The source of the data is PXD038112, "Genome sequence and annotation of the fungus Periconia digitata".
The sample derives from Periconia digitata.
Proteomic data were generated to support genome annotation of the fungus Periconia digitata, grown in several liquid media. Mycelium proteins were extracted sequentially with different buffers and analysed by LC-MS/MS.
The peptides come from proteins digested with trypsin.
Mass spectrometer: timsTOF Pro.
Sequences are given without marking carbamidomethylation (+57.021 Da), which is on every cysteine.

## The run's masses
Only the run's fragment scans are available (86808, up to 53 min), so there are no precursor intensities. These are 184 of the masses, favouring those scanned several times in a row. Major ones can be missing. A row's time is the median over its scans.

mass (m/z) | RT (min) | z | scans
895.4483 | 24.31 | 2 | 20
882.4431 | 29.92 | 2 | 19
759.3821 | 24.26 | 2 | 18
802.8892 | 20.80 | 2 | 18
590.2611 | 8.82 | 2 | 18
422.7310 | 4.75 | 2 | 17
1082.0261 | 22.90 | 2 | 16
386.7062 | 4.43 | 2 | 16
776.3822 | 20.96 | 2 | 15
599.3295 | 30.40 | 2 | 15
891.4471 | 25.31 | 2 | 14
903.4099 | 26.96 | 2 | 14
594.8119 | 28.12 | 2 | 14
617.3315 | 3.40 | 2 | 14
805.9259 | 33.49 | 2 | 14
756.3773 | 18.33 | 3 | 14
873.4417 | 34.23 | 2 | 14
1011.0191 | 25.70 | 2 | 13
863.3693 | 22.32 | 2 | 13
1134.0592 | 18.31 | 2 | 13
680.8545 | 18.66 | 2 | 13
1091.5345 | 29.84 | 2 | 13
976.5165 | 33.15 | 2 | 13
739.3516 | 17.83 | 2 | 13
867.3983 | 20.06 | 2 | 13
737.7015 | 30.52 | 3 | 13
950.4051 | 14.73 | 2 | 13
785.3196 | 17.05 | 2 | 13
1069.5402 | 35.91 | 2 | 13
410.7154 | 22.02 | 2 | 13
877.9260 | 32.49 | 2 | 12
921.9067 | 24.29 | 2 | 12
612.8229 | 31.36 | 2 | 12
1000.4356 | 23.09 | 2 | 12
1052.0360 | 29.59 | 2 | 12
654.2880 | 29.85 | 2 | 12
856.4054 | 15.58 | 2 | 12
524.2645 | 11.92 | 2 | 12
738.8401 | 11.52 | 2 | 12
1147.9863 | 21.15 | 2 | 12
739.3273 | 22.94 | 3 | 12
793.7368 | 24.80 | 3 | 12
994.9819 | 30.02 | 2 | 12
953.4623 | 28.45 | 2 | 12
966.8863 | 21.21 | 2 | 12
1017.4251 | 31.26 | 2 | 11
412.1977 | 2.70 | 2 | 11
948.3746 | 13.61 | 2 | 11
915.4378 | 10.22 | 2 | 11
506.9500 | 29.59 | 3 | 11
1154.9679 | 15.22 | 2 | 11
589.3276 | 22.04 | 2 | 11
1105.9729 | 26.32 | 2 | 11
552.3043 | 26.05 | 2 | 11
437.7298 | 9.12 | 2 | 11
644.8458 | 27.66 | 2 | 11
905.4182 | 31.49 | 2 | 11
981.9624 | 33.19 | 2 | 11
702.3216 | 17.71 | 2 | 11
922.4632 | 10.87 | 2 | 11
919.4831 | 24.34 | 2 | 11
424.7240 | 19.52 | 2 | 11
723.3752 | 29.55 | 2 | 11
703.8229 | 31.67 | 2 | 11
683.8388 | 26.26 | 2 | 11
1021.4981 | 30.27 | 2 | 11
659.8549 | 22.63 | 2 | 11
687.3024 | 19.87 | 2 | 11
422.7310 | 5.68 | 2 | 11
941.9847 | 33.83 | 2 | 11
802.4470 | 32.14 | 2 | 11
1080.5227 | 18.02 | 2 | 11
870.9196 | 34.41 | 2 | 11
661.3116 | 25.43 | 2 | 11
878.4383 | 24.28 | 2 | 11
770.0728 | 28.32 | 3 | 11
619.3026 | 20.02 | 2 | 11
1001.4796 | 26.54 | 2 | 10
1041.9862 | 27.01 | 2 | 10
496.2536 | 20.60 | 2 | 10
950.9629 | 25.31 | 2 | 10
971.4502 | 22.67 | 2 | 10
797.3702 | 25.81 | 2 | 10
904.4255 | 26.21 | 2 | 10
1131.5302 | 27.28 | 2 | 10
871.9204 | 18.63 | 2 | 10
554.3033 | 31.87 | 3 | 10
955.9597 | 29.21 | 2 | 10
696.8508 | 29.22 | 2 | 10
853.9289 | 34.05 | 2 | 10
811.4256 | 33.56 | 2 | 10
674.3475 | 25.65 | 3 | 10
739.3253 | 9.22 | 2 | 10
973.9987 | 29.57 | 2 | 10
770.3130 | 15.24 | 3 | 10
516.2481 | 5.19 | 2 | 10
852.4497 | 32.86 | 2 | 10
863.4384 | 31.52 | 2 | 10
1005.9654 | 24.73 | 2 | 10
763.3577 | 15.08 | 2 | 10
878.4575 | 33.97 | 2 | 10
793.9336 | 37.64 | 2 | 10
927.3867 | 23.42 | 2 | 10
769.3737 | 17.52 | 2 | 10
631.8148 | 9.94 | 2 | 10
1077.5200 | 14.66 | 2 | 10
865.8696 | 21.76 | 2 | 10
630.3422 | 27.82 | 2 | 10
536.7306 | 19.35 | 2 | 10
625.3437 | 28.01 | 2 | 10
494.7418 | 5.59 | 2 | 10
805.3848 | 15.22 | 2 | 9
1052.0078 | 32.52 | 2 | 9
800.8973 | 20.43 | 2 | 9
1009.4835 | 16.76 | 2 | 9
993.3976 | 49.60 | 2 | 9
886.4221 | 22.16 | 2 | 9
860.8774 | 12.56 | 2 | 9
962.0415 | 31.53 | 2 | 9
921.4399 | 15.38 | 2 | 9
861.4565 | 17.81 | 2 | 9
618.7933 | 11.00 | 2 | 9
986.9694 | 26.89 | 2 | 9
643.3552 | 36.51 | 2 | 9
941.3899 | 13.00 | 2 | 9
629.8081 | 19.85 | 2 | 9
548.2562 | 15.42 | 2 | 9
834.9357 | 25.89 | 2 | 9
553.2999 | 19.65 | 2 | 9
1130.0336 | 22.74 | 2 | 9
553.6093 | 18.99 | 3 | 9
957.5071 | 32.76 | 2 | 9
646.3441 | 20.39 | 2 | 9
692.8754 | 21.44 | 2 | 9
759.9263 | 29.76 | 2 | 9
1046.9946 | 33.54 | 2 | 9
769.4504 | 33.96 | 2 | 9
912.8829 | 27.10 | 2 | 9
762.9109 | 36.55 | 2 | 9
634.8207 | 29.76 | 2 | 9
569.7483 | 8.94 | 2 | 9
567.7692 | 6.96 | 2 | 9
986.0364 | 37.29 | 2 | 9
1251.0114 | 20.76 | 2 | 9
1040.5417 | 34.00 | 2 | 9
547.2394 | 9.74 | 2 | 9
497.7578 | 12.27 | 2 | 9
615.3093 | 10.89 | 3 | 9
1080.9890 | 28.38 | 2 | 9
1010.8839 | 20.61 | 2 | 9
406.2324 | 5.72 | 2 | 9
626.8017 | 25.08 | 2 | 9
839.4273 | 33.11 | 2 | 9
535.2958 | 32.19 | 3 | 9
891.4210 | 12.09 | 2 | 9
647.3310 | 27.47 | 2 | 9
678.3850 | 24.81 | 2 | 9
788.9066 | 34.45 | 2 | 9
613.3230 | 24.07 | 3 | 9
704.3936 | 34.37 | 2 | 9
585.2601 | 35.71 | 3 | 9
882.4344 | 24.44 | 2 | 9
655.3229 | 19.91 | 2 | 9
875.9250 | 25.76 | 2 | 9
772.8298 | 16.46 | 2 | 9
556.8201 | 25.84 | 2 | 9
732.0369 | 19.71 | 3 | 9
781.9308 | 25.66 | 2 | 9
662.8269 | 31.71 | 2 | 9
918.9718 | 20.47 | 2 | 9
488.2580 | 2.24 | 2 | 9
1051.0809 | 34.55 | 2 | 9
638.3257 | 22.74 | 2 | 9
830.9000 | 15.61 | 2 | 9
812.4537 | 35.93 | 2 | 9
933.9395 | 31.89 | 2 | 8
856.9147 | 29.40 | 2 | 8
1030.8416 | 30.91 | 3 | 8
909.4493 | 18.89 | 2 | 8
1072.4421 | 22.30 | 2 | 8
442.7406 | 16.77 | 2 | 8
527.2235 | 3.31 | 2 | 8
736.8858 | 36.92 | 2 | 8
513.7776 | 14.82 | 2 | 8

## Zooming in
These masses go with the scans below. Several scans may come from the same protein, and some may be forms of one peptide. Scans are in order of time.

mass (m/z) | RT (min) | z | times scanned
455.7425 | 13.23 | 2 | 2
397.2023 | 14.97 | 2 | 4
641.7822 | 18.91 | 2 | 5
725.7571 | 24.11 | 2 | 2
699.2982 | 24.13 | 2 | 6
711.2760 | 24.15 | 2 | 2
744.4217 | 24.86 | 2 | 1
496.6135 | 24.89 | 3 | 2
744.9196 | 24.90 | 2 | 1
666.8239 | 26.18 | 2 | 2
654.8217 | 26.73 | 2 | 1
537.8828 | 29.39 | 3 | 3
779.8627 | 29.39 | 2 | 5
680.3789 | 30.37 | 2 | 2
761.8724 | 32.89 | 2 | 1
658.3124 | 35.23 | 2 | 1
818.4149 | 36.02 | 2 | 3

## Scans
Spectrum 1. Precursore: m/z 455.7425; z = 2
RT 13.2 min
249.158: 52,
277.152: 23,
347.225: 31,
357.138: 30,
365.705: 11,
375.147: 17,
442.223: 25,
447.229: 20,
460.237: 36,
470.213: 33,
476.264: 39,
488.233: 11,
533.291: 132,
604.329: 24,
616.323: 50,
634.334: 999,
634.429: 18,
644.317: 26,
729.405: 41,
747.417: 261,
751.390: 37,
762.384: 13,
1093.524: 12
Candidate peptides:
- YITGESLK: 0.99
Protein: Histidine kinase/HSP90-like ATPase domain-containing protein (PDIGIT_LOCUS8746, A0A9W4XS87)
Marked peaks: 347.23: y3 | 476.26: y4 | 533.29: y5 | 634.33: y6 | 747.42: y7 | 277.15: b2 | 616.32: y6-18 | 729.41: y7-18 | 249.16: a2 | 447.23: prec-17^2 | 375.15: int TGES

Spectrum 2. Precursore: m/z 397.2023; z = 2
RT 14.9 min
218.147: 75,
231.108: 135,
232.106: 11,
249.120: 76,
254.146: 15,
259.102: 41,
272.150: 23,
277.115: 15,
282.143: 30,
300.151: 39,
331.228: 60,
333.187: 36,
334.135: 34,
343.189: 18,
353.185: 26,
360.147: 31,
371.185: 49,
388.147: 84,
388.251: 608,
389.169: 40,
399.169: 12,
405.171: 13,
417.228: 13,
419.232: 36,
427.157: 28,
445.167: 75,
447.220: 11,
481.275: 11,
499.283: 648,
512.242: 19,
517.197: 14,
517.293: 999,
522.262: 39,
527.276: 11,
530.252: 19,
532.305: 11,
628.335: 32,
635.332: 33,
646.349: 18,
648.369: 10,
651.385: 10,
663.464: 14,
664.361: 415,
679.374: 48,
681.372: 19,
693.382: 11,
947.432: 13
Candidate peptides:
- EFEGLAK: 0.99
Protein: Histidine kinase/HSP90-like ATPase domain-containing protein (PDIGIT_LOCUS8746, A0A9W4XS87)
Marked peaks: 218.15: y2 | 331.23: y3 | 388.25: y4 | 517.29: y5 | 664.36: y6 | 277.12: b2 | 499.28: y5-18 | 646.35: y6-18 | 259.10: b2-18 | 388.15: b3-18 | 445.17: b4-18 | 249.12: a2 | 282.14: int EGL-18 | 300.15: int EGL | 334.14: int FEG | 371.19: int EGLA | 447.22: int FEGL

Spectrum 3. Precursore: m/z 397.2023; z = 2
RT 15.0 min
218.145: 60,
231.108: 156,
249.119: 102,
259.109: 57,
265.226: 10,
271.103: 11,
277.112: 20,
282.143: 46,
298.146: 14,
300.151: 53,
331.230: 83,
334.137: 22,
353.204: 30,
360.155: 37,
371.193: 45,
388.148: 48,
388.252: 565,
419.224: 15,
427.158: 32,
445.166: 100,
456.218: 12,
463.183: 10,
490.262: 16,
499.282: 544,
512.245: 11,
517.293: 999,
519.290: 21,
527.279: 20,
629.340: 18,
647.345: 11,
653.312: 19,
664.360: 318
Same precursor as scan 2 and at about the same time. The peaks in common include scan 2's b2, y2, y3, y4, y5 and y6.
Candidate peptides:
- EFEGLAK: 0.99
Protein: Histidine kinase/HSP90-like ATPase domain-containing protein (PDIGIT_LOCUS8746, A0A9W4XS87)
Marked peaks: 218.15: y2 | 331.23: y3 | 388.25: y4 | 517.29: y5 | 664.36: y6 | 277.11: b2 | 463.18: b4 | 499.28: y5-18 | 388.15: b3-18 | 445.17: b4-18 | 249.12: a2 | 282.14: int EGL-18 | 300.15: int EGL | 334.14: int FEG

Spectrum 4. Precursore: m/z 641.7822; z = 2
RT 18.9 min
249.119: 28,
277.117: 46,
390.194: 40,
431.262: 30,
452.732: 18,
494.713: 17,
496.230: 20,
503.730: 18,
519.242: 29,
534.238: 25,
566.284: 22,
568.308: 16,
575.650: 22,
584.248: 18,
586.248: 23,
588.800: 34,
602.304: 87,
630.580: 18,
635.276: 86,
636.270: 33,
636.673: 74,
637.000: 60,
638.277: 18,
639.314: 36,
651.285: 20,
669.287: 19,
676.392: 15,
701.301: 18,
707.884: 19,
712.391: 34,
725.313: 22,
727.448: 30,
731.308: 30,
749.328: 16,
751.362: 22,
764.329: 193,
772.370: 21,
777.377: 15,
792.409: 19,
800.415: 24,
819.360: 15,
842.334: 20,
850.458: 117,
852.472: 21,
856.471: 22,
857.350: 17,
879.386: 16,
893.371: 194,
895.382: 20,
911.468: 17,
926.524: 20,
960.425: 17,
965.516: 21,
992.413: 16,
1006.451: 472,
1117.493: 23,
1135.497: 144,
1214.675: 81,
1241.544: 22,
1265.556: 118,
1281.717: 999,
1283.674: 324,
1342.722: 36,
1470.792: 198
Candidate peptides:
- FELEETEEEK: 0.99
Protein: Histidine kinase/HSP90-like ATPase domain-containing protein (PDIGIT_LOCUS8746, A0A9W4XS87)
Marked peaks: 534.24: y4 | 764.33: y6 | 893.37: y7 | 1006.45: y8 | 503.73: y8^2 | 1135.50: y9 | 277.12: b2 | 519.24: b4 | 749.33: b6 | 1117.49: y9-18 | 249.12: a2

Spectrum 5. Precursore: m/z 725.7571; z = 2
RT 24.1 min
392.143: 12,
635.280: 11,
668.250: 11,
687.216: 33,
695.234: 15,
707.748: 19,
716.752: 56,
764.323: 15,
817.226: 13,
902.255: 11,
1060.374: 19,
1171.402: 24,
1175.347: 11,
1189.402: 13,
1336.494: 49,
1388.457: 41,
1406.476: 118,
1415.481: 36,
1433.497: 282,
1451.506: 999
Candidate peptides:
- DFELEETEEEK and an iron(III) ion in place of three protons (+52.911 Da), position not fixed by the fragments: 0.40
- another sequence or form: 0.60
Protein: Histidine kinase/HSP90-like ATPase domain-containing protein (PDIGIT_LOCUS8746, A0A9W4XS87), if the peptide is right
Marked peaks: 635.28: y5 | 764.32: y6 | 668.25: y10^2 | 392.14: b3 | 1175.35: b9 | 716.75: prec-18^2

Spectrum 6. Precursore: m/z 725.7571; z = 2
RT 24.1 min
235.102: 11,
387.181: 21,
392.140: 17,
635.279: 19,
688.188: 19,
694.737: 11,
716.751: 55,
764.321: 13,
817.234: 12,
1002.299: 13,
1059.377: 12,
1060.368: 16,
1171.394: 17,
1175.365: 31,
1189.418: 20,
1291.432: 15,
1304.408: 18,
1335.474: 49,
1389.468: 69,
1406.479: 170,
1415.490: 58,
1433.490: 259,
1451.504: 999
Candidate peptides:
- DFELEETEEEK with an iron(III) ion in place of three protons (+52.911 Da) (unlocalised): 0.40
- another sequence or form: 0.60
Protein: Histidine kinase/HSP90-like ATPase domain-containing protein (PDIGIT_LOCUS8746, A0A9W4XS87), if the peptide is right
Marked peaks: 635.28: y5 | 764.32: y6 | 1059.38: y8 | 1335.47: y10 | 392.14: b3 | 1175.37: b9 | 1304.41: b10 | 387.18: y3-18 | 1171.39: y9-17 | 716.75: prec-18^2

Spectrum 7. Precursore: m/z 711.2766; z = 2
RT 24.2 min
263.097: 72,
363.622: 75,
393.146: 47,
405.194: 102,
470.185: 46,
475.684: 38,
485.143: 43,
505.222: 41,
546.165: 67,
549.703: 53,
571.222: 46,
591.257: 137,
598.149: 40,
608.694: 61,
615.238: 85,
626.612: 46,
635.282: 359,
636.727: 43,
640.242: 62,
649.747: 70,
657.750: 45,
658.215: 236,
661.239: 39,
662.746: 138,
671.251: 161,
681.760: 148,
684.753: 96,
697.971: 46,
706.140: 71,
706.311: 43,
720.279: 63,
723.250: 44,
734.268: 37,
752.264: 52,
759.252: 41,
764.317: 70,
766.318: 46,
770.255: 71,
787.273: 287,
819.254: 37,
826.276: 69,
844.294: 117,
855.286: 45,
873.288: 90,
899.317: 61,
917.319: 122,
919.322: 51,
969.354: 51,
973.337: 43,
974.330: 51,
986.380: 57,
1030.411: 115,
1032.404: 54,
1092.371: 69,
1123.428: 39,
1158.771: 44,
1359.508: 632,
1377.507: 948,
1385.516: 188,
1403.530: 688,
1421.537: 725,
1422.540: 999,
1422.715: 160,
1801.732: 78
Candidate peptides:
- DFELEETEEEK with an aluminium ion in place of three protons (+23.958 Da); the site is not settled: 0.40
- another sequence or form: 0.60
Protein: Histidine kinase/HSP90-like ATPase domain-containing protein (PDIGIT_LOCUS8746, A0A9W4XS87), if the peptide is right
Marked peaks: 405.19: y3 | 635.28: y5 | 764.32: y6 | 917.32: y7 | 1030.41: y8 | 263.10: b2 | 505.22: b4 | 658.22: b5 | 787.27: b6 | 899.32: y7-18 | 571.22: y9-18^2 | 1421.54: prec | 1422.54: prec isotope

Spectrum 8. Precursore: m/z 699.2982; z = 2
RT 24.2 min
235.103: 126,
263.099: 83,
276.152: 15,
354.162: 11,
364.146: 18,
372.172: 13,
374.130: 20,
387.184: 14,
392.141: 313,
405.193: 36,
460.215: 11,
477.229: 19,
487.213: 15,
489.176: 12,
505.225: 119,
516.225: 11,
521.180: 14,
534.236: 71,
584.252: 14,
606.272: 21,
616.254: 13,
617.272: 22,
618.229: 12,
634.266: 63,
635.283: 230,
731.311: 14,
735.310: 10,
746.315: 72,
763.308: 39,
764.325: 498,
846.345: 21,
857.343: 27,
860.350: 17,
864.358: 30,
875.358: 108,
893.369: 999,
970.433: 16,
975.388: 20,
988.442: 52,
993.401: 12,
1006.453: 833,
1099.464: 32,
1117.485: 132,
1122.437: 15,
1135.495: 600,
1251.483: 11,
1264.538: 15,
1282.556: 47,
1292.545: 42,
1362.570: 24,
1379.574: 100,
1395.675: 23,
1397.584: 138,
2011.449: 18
Relative to scan 4, the neutral mass is about 115.03 Da heavier. Shared peaks include that scan's y4, y6, y7, y8 and y9. Shifted by that mass: scan 4's b2 to 392.14 (b3 here), b4 to 634.27 (b5 here), b6 to 864.36 (b7 here).
Candidate peptides:
- DFELEETEEEK: 0.99
Protein: Histidine kinase/HSP90-like ATPase domain-containing protein (PDIGIT_LOCUS8746, A0A9W4XS87)
Marked peaks: 276.15: y2 | 405.19: y3 | 534.24: y4 | 635.28: y5 | 764.33: y6 | 893.37: y7 | 1006.45: y8 | 1135.50: y9 | 1282.56: y10 | 263.10: b2 | 392.14: b3 | 505.23: b4 | 634.27: b5 | 763.31: b6 | 864.36: b7 | 993.40: b8 | 1122.44: b9 | 1251.48: b10 | 387.18: y3-18 | 516.23: y4-18 | 617.27: y5-18 | 746.32: y6-18 | 875.36: y7-18 | 988.44: y8-18 | 1117.49: y9-18 | 1264.54: y10-18 | 374.13: b3-18 | 487.21: b4-18 | 616.25: b5-18 | 846.35: b7-18 | 975.39: b8-18 | 235.10: a2 | 364.15: a3 | 477.23: a4 | 606.27: a5 | 735.31: a6 | 1397.58: prec | 354.16: int ELE-18 | 372.17: int ELE | 489.18: int EETE

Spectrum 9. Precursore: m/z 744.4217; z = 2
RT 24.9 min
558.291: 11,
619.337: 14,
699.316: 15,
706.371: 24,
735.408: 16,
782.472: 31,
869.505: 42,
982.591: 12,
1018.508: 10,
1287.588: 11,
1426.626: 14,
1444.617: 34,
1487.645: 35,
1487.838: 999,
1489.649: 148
Candidate peptides:
- KTFEISPQSPIIK: 0.90
Protein: Histidine kinase/HSP90-like ATPase domain-containing protein (PDIGIT_LOCUS8746, A0A9W4XS87)
Marked peaks: 782.47: y7 | 869.51: y8 | 982.59: y9 | 619.34: b5 | 706.37: b6 | 1018.51: b9 | 558.29: b10^2 | 735.41: prec-18^2 | 1487.84: prec

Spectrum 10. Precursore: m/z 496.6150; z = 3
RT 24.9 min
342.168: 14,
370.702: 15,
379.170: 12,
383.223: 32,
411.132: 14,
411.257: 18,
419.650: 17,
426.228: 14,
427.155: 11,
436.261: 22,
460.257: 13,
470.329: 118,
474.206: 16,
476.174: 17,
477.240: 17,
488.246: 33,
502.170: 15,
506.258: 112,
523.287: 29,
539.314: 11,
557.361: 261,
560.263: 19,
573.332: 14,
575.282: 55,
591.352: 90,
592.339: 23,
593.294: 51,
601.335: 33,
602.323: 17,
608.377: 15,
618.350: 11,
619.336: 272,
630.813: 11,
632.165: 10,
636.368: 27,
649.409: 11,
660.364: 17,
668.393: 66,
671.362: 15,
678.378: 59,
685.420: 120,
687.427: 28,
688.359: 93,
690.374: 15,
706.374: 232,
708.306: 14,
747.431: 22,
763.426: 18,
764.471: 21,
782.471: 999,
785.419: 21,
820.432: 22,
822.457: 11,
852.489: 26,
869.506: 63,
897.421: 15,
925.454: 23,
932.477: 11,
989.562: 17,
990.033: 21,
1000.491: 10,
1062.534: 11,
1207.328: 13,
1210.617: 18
Same neutral mass as scan 9, in a different charge state and at about the same time. Shared peaks include scan 9's b5, b6, y7 and y8.
Candidate peptides:
- KTFEISPQSPIIK: 0.99
Protein: Histidine kinase/HSP90-like ATPase domain-containing protein (PDIGIT_LOCUS8746, A0A9W4XS87)
Marked peaks: 470.33: y4 | 557.36: y5 | 685.42: y6 | 782.47: y7 | 869.51: y8 | 506.26: b4 | 619.34: b5 | 706.37: b6 | 671.36: b12^2 | 668.39: y6-17 | 764.47: y7-18 | 383.22: y7-17^2 | 488.25: b4-18 | 601.34: b5-18 | 602.32: b5-17 | 688.36: b6-18 | 785.42: b7-18 | 1000.49: b9-18 | 678.38: a6 | 411.26: int SPII | 426.23: int ISPQ | 523.29: int PQSPI | 636.37: int PQSPII

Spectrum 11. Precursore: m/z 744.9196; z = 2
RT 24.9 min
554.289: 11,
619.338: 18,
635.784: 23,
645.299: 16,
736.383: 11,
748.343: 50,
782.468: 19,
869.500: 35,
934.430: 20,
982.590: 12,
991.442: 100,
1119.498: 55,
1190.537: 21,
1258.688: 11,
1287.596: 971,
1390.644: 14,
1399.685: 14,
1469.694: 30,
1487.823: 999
Candidate peptides:
- KTFEISPQSPIIK with an M+1 precursor: 0.90
Protein: Histidine kinase/HSP90-like ATPase domain-containing protein (PDIGIT_LOCUS8746, A0A9W4XS87)
Marked peaks: 782.47: y7 | 869.50: y8 | 982.59: y9 | 1258.69: y11 | 619.34: b5 | 1487.82: prec

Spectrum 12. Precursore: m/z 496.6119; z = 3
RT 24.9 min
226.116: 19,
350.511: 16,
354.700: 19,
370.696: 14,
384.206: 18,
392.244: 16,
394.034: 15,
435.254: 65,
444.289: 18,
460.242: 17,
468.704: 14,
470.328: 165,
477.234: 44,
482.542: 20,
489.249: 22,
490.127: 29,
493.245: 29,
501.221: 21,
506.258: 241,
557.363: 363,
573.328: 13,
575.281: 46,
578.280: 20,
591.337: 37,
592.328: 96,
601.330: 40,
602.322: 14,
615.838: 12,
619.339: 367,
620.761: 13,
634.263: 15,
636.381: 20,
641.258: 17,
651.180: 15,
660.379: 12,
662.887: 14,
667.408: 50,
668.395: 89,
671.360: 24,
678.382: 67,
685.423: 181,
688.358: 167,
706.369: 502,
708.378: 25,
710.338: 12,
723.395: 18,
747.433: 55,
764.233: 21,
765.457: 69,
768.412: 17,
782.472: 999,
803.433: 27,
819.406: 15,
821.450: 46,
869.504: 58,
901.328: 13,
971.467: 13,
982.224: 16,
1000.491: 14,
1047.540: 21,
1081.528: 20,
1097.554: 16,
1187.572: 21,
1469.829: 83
Same precursor as scan 10 and at about the same time. Recurring here: scan 10's b5, b6, b12^2, y4, y5, y6, y7 and y8.
Candidate peptides:
- KTFEISPQSPIIK: 0.99
Protein: Histidine kinase/HSP90-like ATPase domain-containing protein (PDIGIT_LOCUS8746, A0A9W4XS87)
Marked peaks: 470.33: y4 | 557.36: y5 | 685.42: y6 | 782.47: y7 | 869.50: y8 | 435.25: y8^2 | 506.26: b4 | 619.34: b5 | 706.37: b6 | 803.43: b7 | 671.36: b12^2 | 667.41: y6-18 | 668.40: y6-17 | 765.46: y7-17 | 601.33: b5-18 | 602.32: b5-17 | 688.36: b6-18 | 1000.49: b9-18 | 1097.55: b10-18 | 678.38: a6 | 226.12: int PQ | 477.23: int FEIS

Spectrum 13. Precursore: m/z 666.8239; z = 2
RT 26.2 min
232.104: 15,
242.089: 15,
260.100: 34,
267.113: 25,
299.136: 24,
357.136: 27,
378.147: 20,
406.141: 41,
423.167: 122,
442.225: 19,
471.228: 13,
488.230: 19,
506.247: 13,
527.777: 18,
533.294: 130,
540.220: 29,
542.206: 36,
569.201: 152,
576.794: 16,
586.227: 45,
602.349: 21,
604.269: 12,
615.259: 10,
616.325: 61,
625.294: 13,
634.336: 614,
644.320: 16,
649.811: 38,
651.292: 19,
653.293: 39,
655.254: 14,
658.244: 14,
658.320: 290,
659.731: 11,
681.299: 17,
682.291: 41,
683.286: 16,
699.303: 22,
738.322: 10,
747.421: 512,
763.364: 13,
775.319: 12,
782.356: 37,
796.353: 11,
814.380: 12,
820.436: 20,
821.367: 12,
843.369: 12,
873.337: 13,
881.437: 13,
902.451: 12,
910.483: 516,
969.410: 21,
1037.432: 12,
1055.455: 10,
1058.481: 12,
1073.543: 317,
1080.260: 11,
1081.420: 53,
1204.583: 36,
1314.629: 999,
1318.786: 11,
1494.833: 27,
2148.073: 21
Against scan 1, the neutral mass is about 422.16 Da heavier. The peaks in common include that scan's y5, y6 and y7.
Candidate peptides:
- QMYYITGESLK: 0.99
Protein: Histidine kinase/HSP90-like ATPase domain-containing protein (PDIGIT_LOCUS8746, A0A9W4XS87)
Marked peaks: 533.29: y5 | 634.34: y6 | 747.42: y7 | 910.48: y8 | 1073.54: y9 | 1204.58: y10 | 423.17: b3 | 586.23: b4 | 616.33: y6-18 | 406.14: b3-17 | 569.20: b4-17 | 681.30: b5-18 | 682.29: b5-17 | 782.36: b6-18

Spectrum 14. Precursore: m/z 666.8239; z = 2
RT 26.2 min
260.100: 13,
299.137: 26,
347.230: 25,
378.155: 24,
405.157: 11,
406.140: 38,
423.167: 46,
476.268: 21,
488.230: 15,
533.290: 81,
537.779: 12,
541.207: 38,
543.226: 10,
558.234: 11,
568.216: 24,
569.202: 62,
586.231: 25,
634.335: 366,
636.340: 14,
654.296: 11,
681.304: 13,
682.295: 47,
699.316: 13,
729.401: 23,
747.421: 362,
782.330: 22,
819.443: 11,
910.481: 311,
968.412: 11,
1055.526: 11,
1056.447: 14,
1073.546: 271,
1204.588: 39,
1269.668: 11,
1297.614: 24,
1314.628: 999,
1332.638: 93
Same precursor as scan 13 and at about the same time. Recurring here: that scan's b3, b4, y5, y6, y7, y8, y9 and y10.
Candidate peptides:
- QMYYITGESLK: 0.99
Protein: Histidine kinase/HSP90-like ATPase domain-containing protein (PDIGIT_LOCUS8746, A0A9W4XS87)
Marked peaks: 347.23: y3 | 476.27: y4 | 533.29: y5 | 634.34: y6 | 747.42: y7 | 910.48: y8 | 1073.55: y9 | 1204.59: y10 | 423.17: b3 | 586.23: b4 | 699.32: b5 | 1055.53: y9-18 | 405.16: b3-18 | 406.14: b3-17 | 568.22: b4-18 | 569.20: b4-17 | 681.30: b5-18 | 682.30: b5-17 | 968.41: b8-18 | 558.23: a4 | 1332.64: prec

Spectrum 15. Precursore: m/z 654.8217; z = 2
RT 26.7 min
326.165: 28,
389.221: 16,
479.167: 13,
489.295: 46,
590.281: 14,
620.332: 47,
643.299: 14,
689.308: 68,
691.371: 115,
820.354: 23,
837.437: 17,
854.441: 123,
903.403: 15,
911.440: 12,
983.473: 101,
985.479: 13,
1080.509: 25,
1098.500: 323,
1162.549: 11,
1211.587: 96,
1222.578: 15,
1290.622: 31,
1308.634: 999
Candidate peptides:
- PIDEYAMTQLK: 0.99
Protein: Histidine kinase/HSP90-like ATPase domain-containing protein (PDIGIT_LOCUS8746, A0A9W4XS87)
Marked peaks: 489.30: y4 | 620.33: y5 | 691.37: y6 | 854.44: y7 | 983.47: y8 | 1098.50: y9 | 1211.59: y10 | 326.17: b3 | 689.31: b6 | 820.35: b7 | 1162.55: b10 | 1080.51: y9-18 | 903.40: b8-18 | 1308.63: prec

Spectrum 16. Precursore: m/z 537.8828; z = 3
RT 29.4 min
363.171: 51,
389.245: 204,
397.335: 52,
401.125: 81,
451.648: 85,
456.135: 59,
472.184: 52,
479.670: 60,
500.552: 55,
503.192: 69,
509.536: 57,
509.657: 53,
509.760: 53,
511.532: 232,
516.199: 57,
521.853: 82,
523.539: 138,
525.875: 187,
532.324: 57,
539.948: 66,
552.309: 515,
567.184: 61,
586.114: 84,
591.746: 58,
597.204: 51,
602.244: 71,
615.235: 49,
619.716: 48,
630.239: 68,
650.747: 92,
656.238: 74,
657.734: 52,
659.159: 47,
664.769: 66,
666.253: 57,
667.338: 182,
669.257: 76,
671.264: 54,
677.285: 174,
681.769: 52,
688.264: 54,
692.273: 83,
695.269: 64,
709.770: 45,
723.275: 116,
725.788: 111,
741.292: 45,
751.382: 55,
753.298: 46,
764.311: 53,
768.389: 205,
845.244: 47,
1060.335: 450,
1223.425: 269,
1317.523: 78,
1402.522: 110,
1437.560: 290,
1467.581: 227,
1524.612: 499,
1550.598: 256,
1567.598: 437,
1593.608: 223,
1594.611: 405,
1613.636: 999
Candidate peptides:
- SGDETTSLTDYITR + an iron(III) ion in place of three protons (+52.911 Da) (site open): 0.40
- another sequence or form: 0.60
Protein: Histidine kinase/HSP90-like ATPase domain-containing protein (PDIGIT_LOCUS8746, A0A9W4XS87), if the peptide is right
Marked peaks: 389.25: y3 | 552.31: y4 | 667.34: y5 | 768.39: y6 | 1467.58: y12 | 1524.61: y13 | 1060.34: b10 | 725.79: y12-17^2

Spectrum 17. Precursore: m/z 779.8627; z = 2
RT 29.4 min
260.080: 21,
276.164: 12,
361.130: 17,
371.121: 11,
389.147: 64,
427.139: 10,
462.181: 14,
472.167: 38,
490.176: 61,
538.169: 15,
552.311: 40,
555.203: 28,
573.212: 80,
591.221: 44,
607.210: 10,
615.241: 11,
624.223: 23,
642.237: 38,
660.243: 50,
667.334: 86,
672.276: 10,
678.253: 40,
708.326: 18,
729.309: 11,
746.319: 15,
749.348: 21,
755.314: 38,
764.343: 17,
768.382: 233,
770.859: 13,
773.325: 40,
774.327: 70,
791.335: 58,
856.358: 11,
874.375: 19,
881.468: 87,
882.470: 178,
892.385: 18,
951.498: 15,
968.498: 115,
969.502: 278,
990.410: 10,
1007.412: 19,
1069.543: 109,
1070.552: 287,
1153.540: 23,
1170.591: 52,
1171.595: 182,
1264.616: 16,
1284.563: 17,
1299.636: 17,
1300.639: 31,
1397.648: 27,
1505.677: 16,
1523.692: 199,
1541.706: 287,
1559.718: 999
Candidate peptides:
- SGDETTSLTDYITR: 0.99
Protein: Histidine kinase/HSP90-like ATPase domain-containing protein (PDIGIT_LOCUS8746, A0A9W4XS87)
Marked peaks: 276.16: y2 | 552.31: y4 | 667.33: y5 | 768.38: y6 | 881.47: y7 | 968.50: y8 | 1069.54: y9 | 1170.59: y10 | 1299.64: y11 | 490.18: b5 | 591.22: b6 | 678.25: b7 | 791.34: b8 | 892.39: b9 | 1007.41: b10 | 1397.65: y12-17 | 371.12: b4-18 | 472.17: b5-18 | 573.21: b6-18 | 660.24: b7-18 | 773.33: b8-18 | 874.38: b9-18 | 462.18: a5 | 770.86: prec-18^2

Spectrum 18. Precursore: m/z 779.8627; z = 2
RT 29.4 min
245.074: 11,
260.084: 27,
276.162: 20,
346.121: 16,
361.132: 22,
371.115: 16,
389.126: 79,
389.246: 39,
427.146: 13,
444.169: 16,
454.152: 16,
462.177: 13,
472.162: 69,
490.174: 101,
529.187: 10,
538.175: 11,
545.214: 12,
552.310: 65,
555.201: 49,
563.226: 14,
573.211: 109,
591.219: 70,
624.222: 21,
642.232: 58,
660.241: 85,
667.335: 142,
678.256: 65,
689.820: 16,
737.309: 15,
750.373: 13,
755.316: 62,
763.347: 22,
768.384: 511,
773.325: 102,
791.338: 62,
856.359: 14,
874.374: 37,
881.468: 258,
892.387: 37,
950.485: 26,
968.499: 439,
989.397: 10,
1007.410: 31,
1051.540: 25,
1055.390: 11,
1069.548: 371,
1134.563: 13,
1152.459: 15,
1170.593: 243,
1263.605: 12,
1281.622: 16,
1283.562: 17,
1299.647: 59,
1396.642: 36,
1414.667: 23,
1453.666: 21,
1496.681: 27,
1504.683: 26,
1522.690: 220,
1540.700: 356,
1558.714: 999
The same precursor as scan 17 and at about the same time. Recurring here: that scan's y4, y5, y6, y7, y8, y9, y10 and y11.
Candidate peptides:
- SGDETTSLTDYITR: 0.99
Protein: Histidine kinase/HSP90-like ATPase domain-containing protein (PDIGIT_LOCUS8746, A0A9W4XS87)
Marked peaks: 276.16: y2 | 389.25: y3 | 552.31: y4 | 667.34: y5 | 768.38: y6 | 881.47: y7 | 968.50: y8 | 1069.55: y9 | 1170.59: y10 | 1299.65: y11 | 1414.67: y12 | 260.08: b3 | 389.13: b4 | 490.17: b5 | 591.22: b6 | 678.26: b7 | 791.34: b8 | 892.39: b9 | 1007.41: b10 | 1283.56: b12 | 750.37: y6-18 | 950.49: y8-18 | 1051.54: y9-18 | 1281.62: y11-18 | 1396.64: y12-18 | 1453.67: y13-18 | 371.12: b4-18 | 472.16: b5-18 | 573.21: b6-18 | 660.24: b7-18 | 773.33: b8-18 | 874.37: b9-18 | 989.40: b10-18 | 1152.46: b11-18 | 361.13: a4 | 462.18: a5 | 563.23: a6 | 763.35: a8 | 1558.71: prec | 245.07: int DE | 346.12: int DET

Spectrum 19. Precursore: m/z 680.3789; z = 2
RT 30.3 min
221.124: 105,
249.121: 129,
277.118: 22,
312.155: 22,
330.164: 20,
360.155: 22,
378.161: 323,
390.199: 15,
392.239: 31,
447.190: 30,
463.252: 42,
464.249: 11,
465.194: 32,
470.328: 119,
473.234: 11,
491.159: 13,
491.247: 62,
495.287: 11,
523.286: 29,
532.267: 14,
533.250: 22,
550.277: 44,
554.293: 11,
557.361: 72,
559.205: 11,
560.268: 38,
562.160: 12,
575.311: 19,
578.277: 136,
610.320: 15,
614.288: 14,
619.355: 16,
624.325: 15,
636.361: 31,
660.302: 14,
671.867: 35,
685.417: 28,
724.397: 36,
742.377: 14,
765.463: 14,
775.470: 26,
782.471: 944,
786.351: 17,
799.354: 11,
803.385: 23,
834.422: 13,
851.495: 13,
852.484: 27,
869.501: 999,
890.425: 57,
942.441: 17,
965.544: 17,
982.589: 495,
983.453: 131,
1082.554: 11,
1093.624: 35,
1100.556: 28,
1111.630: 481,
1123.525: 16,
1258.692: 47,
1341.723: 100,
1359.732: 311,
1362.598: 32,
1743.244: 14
Compared with scan 12, the neutral mass is about 128.07 Da lighter. Recurring here: that scan's y4, y5, y6, y7 and y8.
Candidate peptides:
- TFEISPQSPIIK: 0.99
Protein: Histidine kinase/HSP90-like ATPase domain-containing protein (PDIGIT_LOCUS8746, A0A9W4XS87)
Marked peaks: 470.33: y4 | 557.36: y5 | 685.42: y6 | 782.47: y7 | 869.50: y8 | 982.59: y9 | 1111.63: y10 | 1258.69: y11 | 249.12: b2 | 378.16: b3 | 491.25: b4 | 578.28: b5 | 803.39: b7 | 890.43: b8 | 1100.56: b10 | 851.50: y8-18 | 852.48: y8-17 | 1093.62: y10-18 | 360.16: b3-18 | 473.23: b4-18 | 560.27: b5-18 | 786.35: b7-17 | 1082.55: b10-18 | 221.12: a2 | 463.25: a4 | 671.87: prec-17^2 | 1359.73: prec | 277.12: int FE | 312.16: int EIS-18 | 330.16: int EIS | 390.20: int FEI | 523.29: int PQSPI

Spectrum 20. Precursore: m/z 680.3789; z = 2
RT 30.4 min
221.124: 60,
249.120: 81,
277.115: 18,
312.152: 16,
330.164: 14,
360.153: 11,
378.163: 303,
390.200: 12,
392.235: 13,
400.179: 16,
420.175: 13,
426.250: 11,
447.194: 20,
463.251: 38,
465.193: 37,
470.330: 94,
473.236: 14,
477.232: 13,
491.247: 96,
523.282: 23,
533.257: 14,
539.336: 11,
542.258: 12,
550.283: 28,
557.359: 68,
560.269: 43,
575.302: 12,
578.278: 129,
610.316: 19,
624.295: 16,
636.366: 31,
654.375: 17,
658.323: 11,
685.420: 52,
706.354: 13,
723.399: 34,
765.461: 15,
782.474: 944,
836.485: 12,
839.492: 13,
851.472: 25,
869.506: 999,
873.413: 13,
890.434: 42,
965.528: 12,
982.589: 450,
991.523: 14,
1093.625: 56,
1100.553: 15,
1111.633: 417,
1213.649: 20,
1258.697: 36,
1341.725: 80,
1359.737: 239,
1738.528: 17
The same precursor as scan 19 and at about the same time. Shared peaks include that scan's y4, y5, y6, y7, y8, y9, y10 and y11.
Candidate peptides:
- TFEISPQSPIIK: 0.99
Protein: Histidine kinase/HSP90-like ATPase domain-containing protein (PDIGIT_LOCUS8746, A0A9W4XS87)
Marked peaks: 470.33: y4 | 557.36: y5 | 685.42: y6 | 782.47: y7 | 869.51: y8 | 982.59: y9 | 1111.63: y10 | 1258.70: y11 | 249.12: b2 | 378.16: b3 | 491.25: b4 | 578.28: b5 | 1100.55: b10 | 1213.65: b11 | 426.25: y8-18^2 | 1093.63: y10-18 | 360.15: b3-18 | 473.24: b4-18 | 560.27: b5-18 | 221.12: a2 | 463.25: a4 | 550.28: a5 | 1359.74: prec | 277.12: int FE | 312.15: int EIS-18 | 330.16: int EIS | 390.20: int FEI | 400.18: int SPQS | 477.23: int FEIS | 523.28: int PQSPI | 636.37: int PQSPII

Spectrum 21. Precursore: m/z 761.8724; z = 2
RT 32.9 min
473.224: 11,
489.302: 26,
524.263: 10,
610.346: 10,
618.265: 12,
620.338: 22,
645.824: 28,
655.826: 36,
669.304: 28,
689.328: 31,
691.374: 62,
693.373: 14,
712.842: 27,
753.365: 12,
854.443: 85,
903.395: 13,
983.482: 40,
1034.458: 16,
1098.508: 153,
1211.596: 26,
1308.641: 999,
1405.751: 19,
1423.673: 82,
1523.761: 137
Relative to scan 15, this peptide measures about 214.10 Da heavier. Recurring here: scan 15's y4, y5, y6, y7, y8, y9 and y10. Shifted by that mass: that scan's b6 to 903.40 (b8 here), b7 to 1034.46 (b9 here).
Candidate peptides:
- VDPIDEYAMTQLK: 0.99
Protein: Histidine kinase/HSP90-like ATPase domain-containing protein (PDIGIT_LOCUS8746, A0A9W4XS87)
Marked peaks: 489.30: y4 | 620.34: y5 | 691.37: y6 | 854.44: y7 | 983.48: y8 | 1098.51: y9 | 1211.60: y10 | 1308.64: y11 | 1423.67: y12 | 669.30: b6 | 903.40: b8 | 1034.46: b9 | 645.82: y11-18^2 | 753.37: prec-17^2

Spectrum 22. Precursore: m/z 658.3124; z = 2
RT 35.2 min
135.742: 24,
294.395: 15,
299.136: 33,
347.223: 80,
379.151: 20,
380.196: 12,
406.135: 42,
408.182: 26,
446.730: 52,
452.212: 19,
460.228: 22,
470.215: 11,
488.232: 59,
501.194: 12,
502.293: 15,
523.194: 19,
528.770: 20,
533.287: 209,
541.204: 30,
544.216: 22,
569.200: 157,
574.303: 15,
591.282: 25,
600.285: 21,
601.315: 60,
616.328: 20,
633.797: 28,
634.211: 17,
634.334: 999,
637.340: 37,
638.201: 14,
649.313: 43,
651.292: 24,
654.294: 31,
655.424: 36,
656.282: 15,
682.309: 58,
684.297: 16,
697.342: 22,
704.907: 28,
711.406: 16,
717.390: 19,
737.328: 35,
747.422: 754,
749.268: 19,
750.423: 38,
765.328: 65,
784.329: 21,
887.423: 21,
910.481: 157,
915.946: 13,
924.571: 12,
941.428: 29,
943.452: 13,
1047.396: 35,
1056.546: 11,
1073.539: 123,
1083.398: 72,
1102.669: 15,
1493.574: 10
Compared with scan 13, this peptide measures about 17.02 Da lighter. Shared peaks include that scan's y5, y6, y7, y8 and y9. Shifted by that mass: scan 13's b3 to 406.14, b4 to 569.20.
Candidate peptides:
- [-17.0265]-QMYYITGESLK: 0.99
Protein: Histidine kinase/HSP90-like ATPase domain-containing protein (PDIGIT_LOCUS8746, A0A9W4XS87)
Marked peaks: 347.22: y3 | 533.29: y5 | 634.33: y6 | 747.42: y7 | 910.48: y8 | 1073.54: y9 | 406.14: b3 | 569.20: b4 | 616.33: y6-18 | 765.33: b6-18 | 541.20: a4

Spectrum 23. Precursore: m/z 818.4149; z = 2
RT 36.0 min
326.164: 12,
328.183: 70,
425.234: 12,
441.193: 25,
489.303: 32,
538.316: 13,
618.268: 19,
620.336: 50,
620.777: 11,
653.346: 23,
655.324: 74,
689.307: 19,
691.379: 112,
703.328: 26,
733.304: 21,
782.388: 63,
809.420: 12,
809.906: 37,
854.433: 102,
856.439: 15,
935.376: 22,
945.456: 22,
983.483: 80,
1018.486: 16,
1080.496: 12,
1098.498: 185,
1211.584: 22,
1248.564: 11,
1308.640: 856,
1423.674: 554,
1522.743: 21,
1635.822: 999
Relative to scan 21, the neutral mass is about 113.09 Da heavier. The peaks in common include scan 21's y5, y6, y7, y8, y9, y10, y11 and y12. Shifted by that mass: that scan's b6 to 782.39 (b7 here).
Candidate peptides:
- LVDPIDEYAMTQLK: 0.99
Protein: Histidine kinase/HSP90-like ATPase domain-containing protein (PDIGIT_LOCUS8746, A0A9W4XS87)
Marked peaks: 489.30: y4 | 620.34: y5 | 691.38: y6 | 854.43: y7 | 983.48: y8 | 1098.50: y9 | 1211.58: y10 | 1308.64: y11 | 1423.67: y12 | 1522.74: y13 | 328.18: b3 | 425.23: b4 | 538.32: b5 | 653.35: b6 | 782.39: b7 | 945.46: b8 | 1248.56: b11 | 1080.50: y9-18 | 703.33: y12-18^2 | 809.42: prec-18^2 | 809.91: prec-17^2 | 1635.82: prec | 441.19: int DPID | 618.27: int PIDEY | 689.31: int PIDEYA

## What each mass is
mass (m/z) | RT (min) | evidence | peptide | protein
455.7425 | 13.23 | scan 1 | YITGESLK | Histidine kinase/HSP90-like ATPase domain-containing protein (A0A9W4XS87)
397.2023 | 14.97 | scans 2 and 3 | EFEGLAK | Histidine kinase/HSP90-like ATPase domain-containing protein (A0A9W4XS87)
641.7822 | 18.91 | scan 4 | FELEETEEEK | Histidine kinase/HSP90-like ATPase domain-containing protein (A0A9W4XS87)
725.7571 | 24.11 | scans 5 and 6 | DFELEETEEEK with an iron(III) ion in place of three protons (+52.911 Da); the site is not settled (only a guess) | Histidine kinase/HSP90-like ATPase domain-containing protein (A0A9W4XS87), if the peptide is right
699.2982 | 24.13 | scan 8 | DFELEETEEEK | Histidine kinase/HSP90-like ATPase domain-containing protein (A0A9W4XS87)
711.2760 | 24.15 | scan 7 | DFELEETEEEK with an aluminium ion in place of three protons (+23.958 Da); the site is not settled (only a guess) | Histidine kinase/HSP90-like ATPase domain-containing protein (A0A9W4XS87), if the peptide is right
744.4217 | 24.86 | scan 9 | KTFEISPQSPIIK | Histidine kinase/HSP90-like ATPase domain-containing protein (A0A9W4XS87)
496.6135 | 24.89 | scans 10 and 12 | KTFEISPQSPIIK | Histidine kinase/HSP90-like ATPase domain-containing protein (A0A9W4XS87)
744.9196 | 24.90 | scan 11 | KTFEISPQSPIIK with an M+1 precursor | Histidine kinase/HSP90-like ATPase domain-containing protein (A0A9W4XS87)
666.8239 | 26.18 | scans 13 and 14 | QMYYITGESLK | Histidine kinase/HSP90-like ATPase domain-containing protein (A0A9W4XS87)
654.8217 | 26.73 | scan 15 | PIDEYAMTQLK | Histidine kinase/HSP90-like ATPase domain-containing protein (A0A9W4XS87)
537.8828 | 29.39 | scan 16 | SGDETTSLTDYITR with an iron(III) ion in place of three protons (+52.911 Da) (unlocalised) (only a guess) | Histidine kinase/HSP90-like ATPase domain-containing protein (A0A9W4XS87), if the peptide is right
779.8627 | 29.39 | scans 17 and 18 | SGDETTSLTDYITR | Histidine kinase/HSP90-like ATPase domain-containing protein (A0A9W4XS87)
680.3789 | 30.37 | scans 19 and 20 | TFEISPQSPIIK | Histidine kinase/HSP90-like ATPase domain-containing protein (A0A9W4XS87)
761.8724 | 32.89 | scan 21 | VDPIDEYAMTQLK | Histidine kinase/HSP90-like ATPase domain-containing protein (A0A9W4XS87)
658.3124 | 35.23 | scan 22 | [-17.0265]-QMYYITGESLK | Histidine kinase/HSP90-like ATPase domain-containing protein (A0A9W4XS87)
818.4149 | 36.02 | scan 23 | LVDPIDEYAMTQLK | Histidine kinase/HSP90-like ATPase domain-containing protein (A0A9W4XS87)

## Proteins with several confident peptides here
- Scans 1, 2, 3, 4, 8, 9, 10, 11, 12, 13, 14, 15, 17, 18, 19, 20, 21, 22 and 23: 11 peptides of Histidine kinase/HSP90-like ATPase domain-containing protein (PDIGIT_LOCUS8746, A0A9W4XS87). These scans cover residues 444-457, 464-474, 495-508, 521-531, 540-546 and 605-617 of its 702 residues. Scans 5, 6, 7 and 16 may belong here too.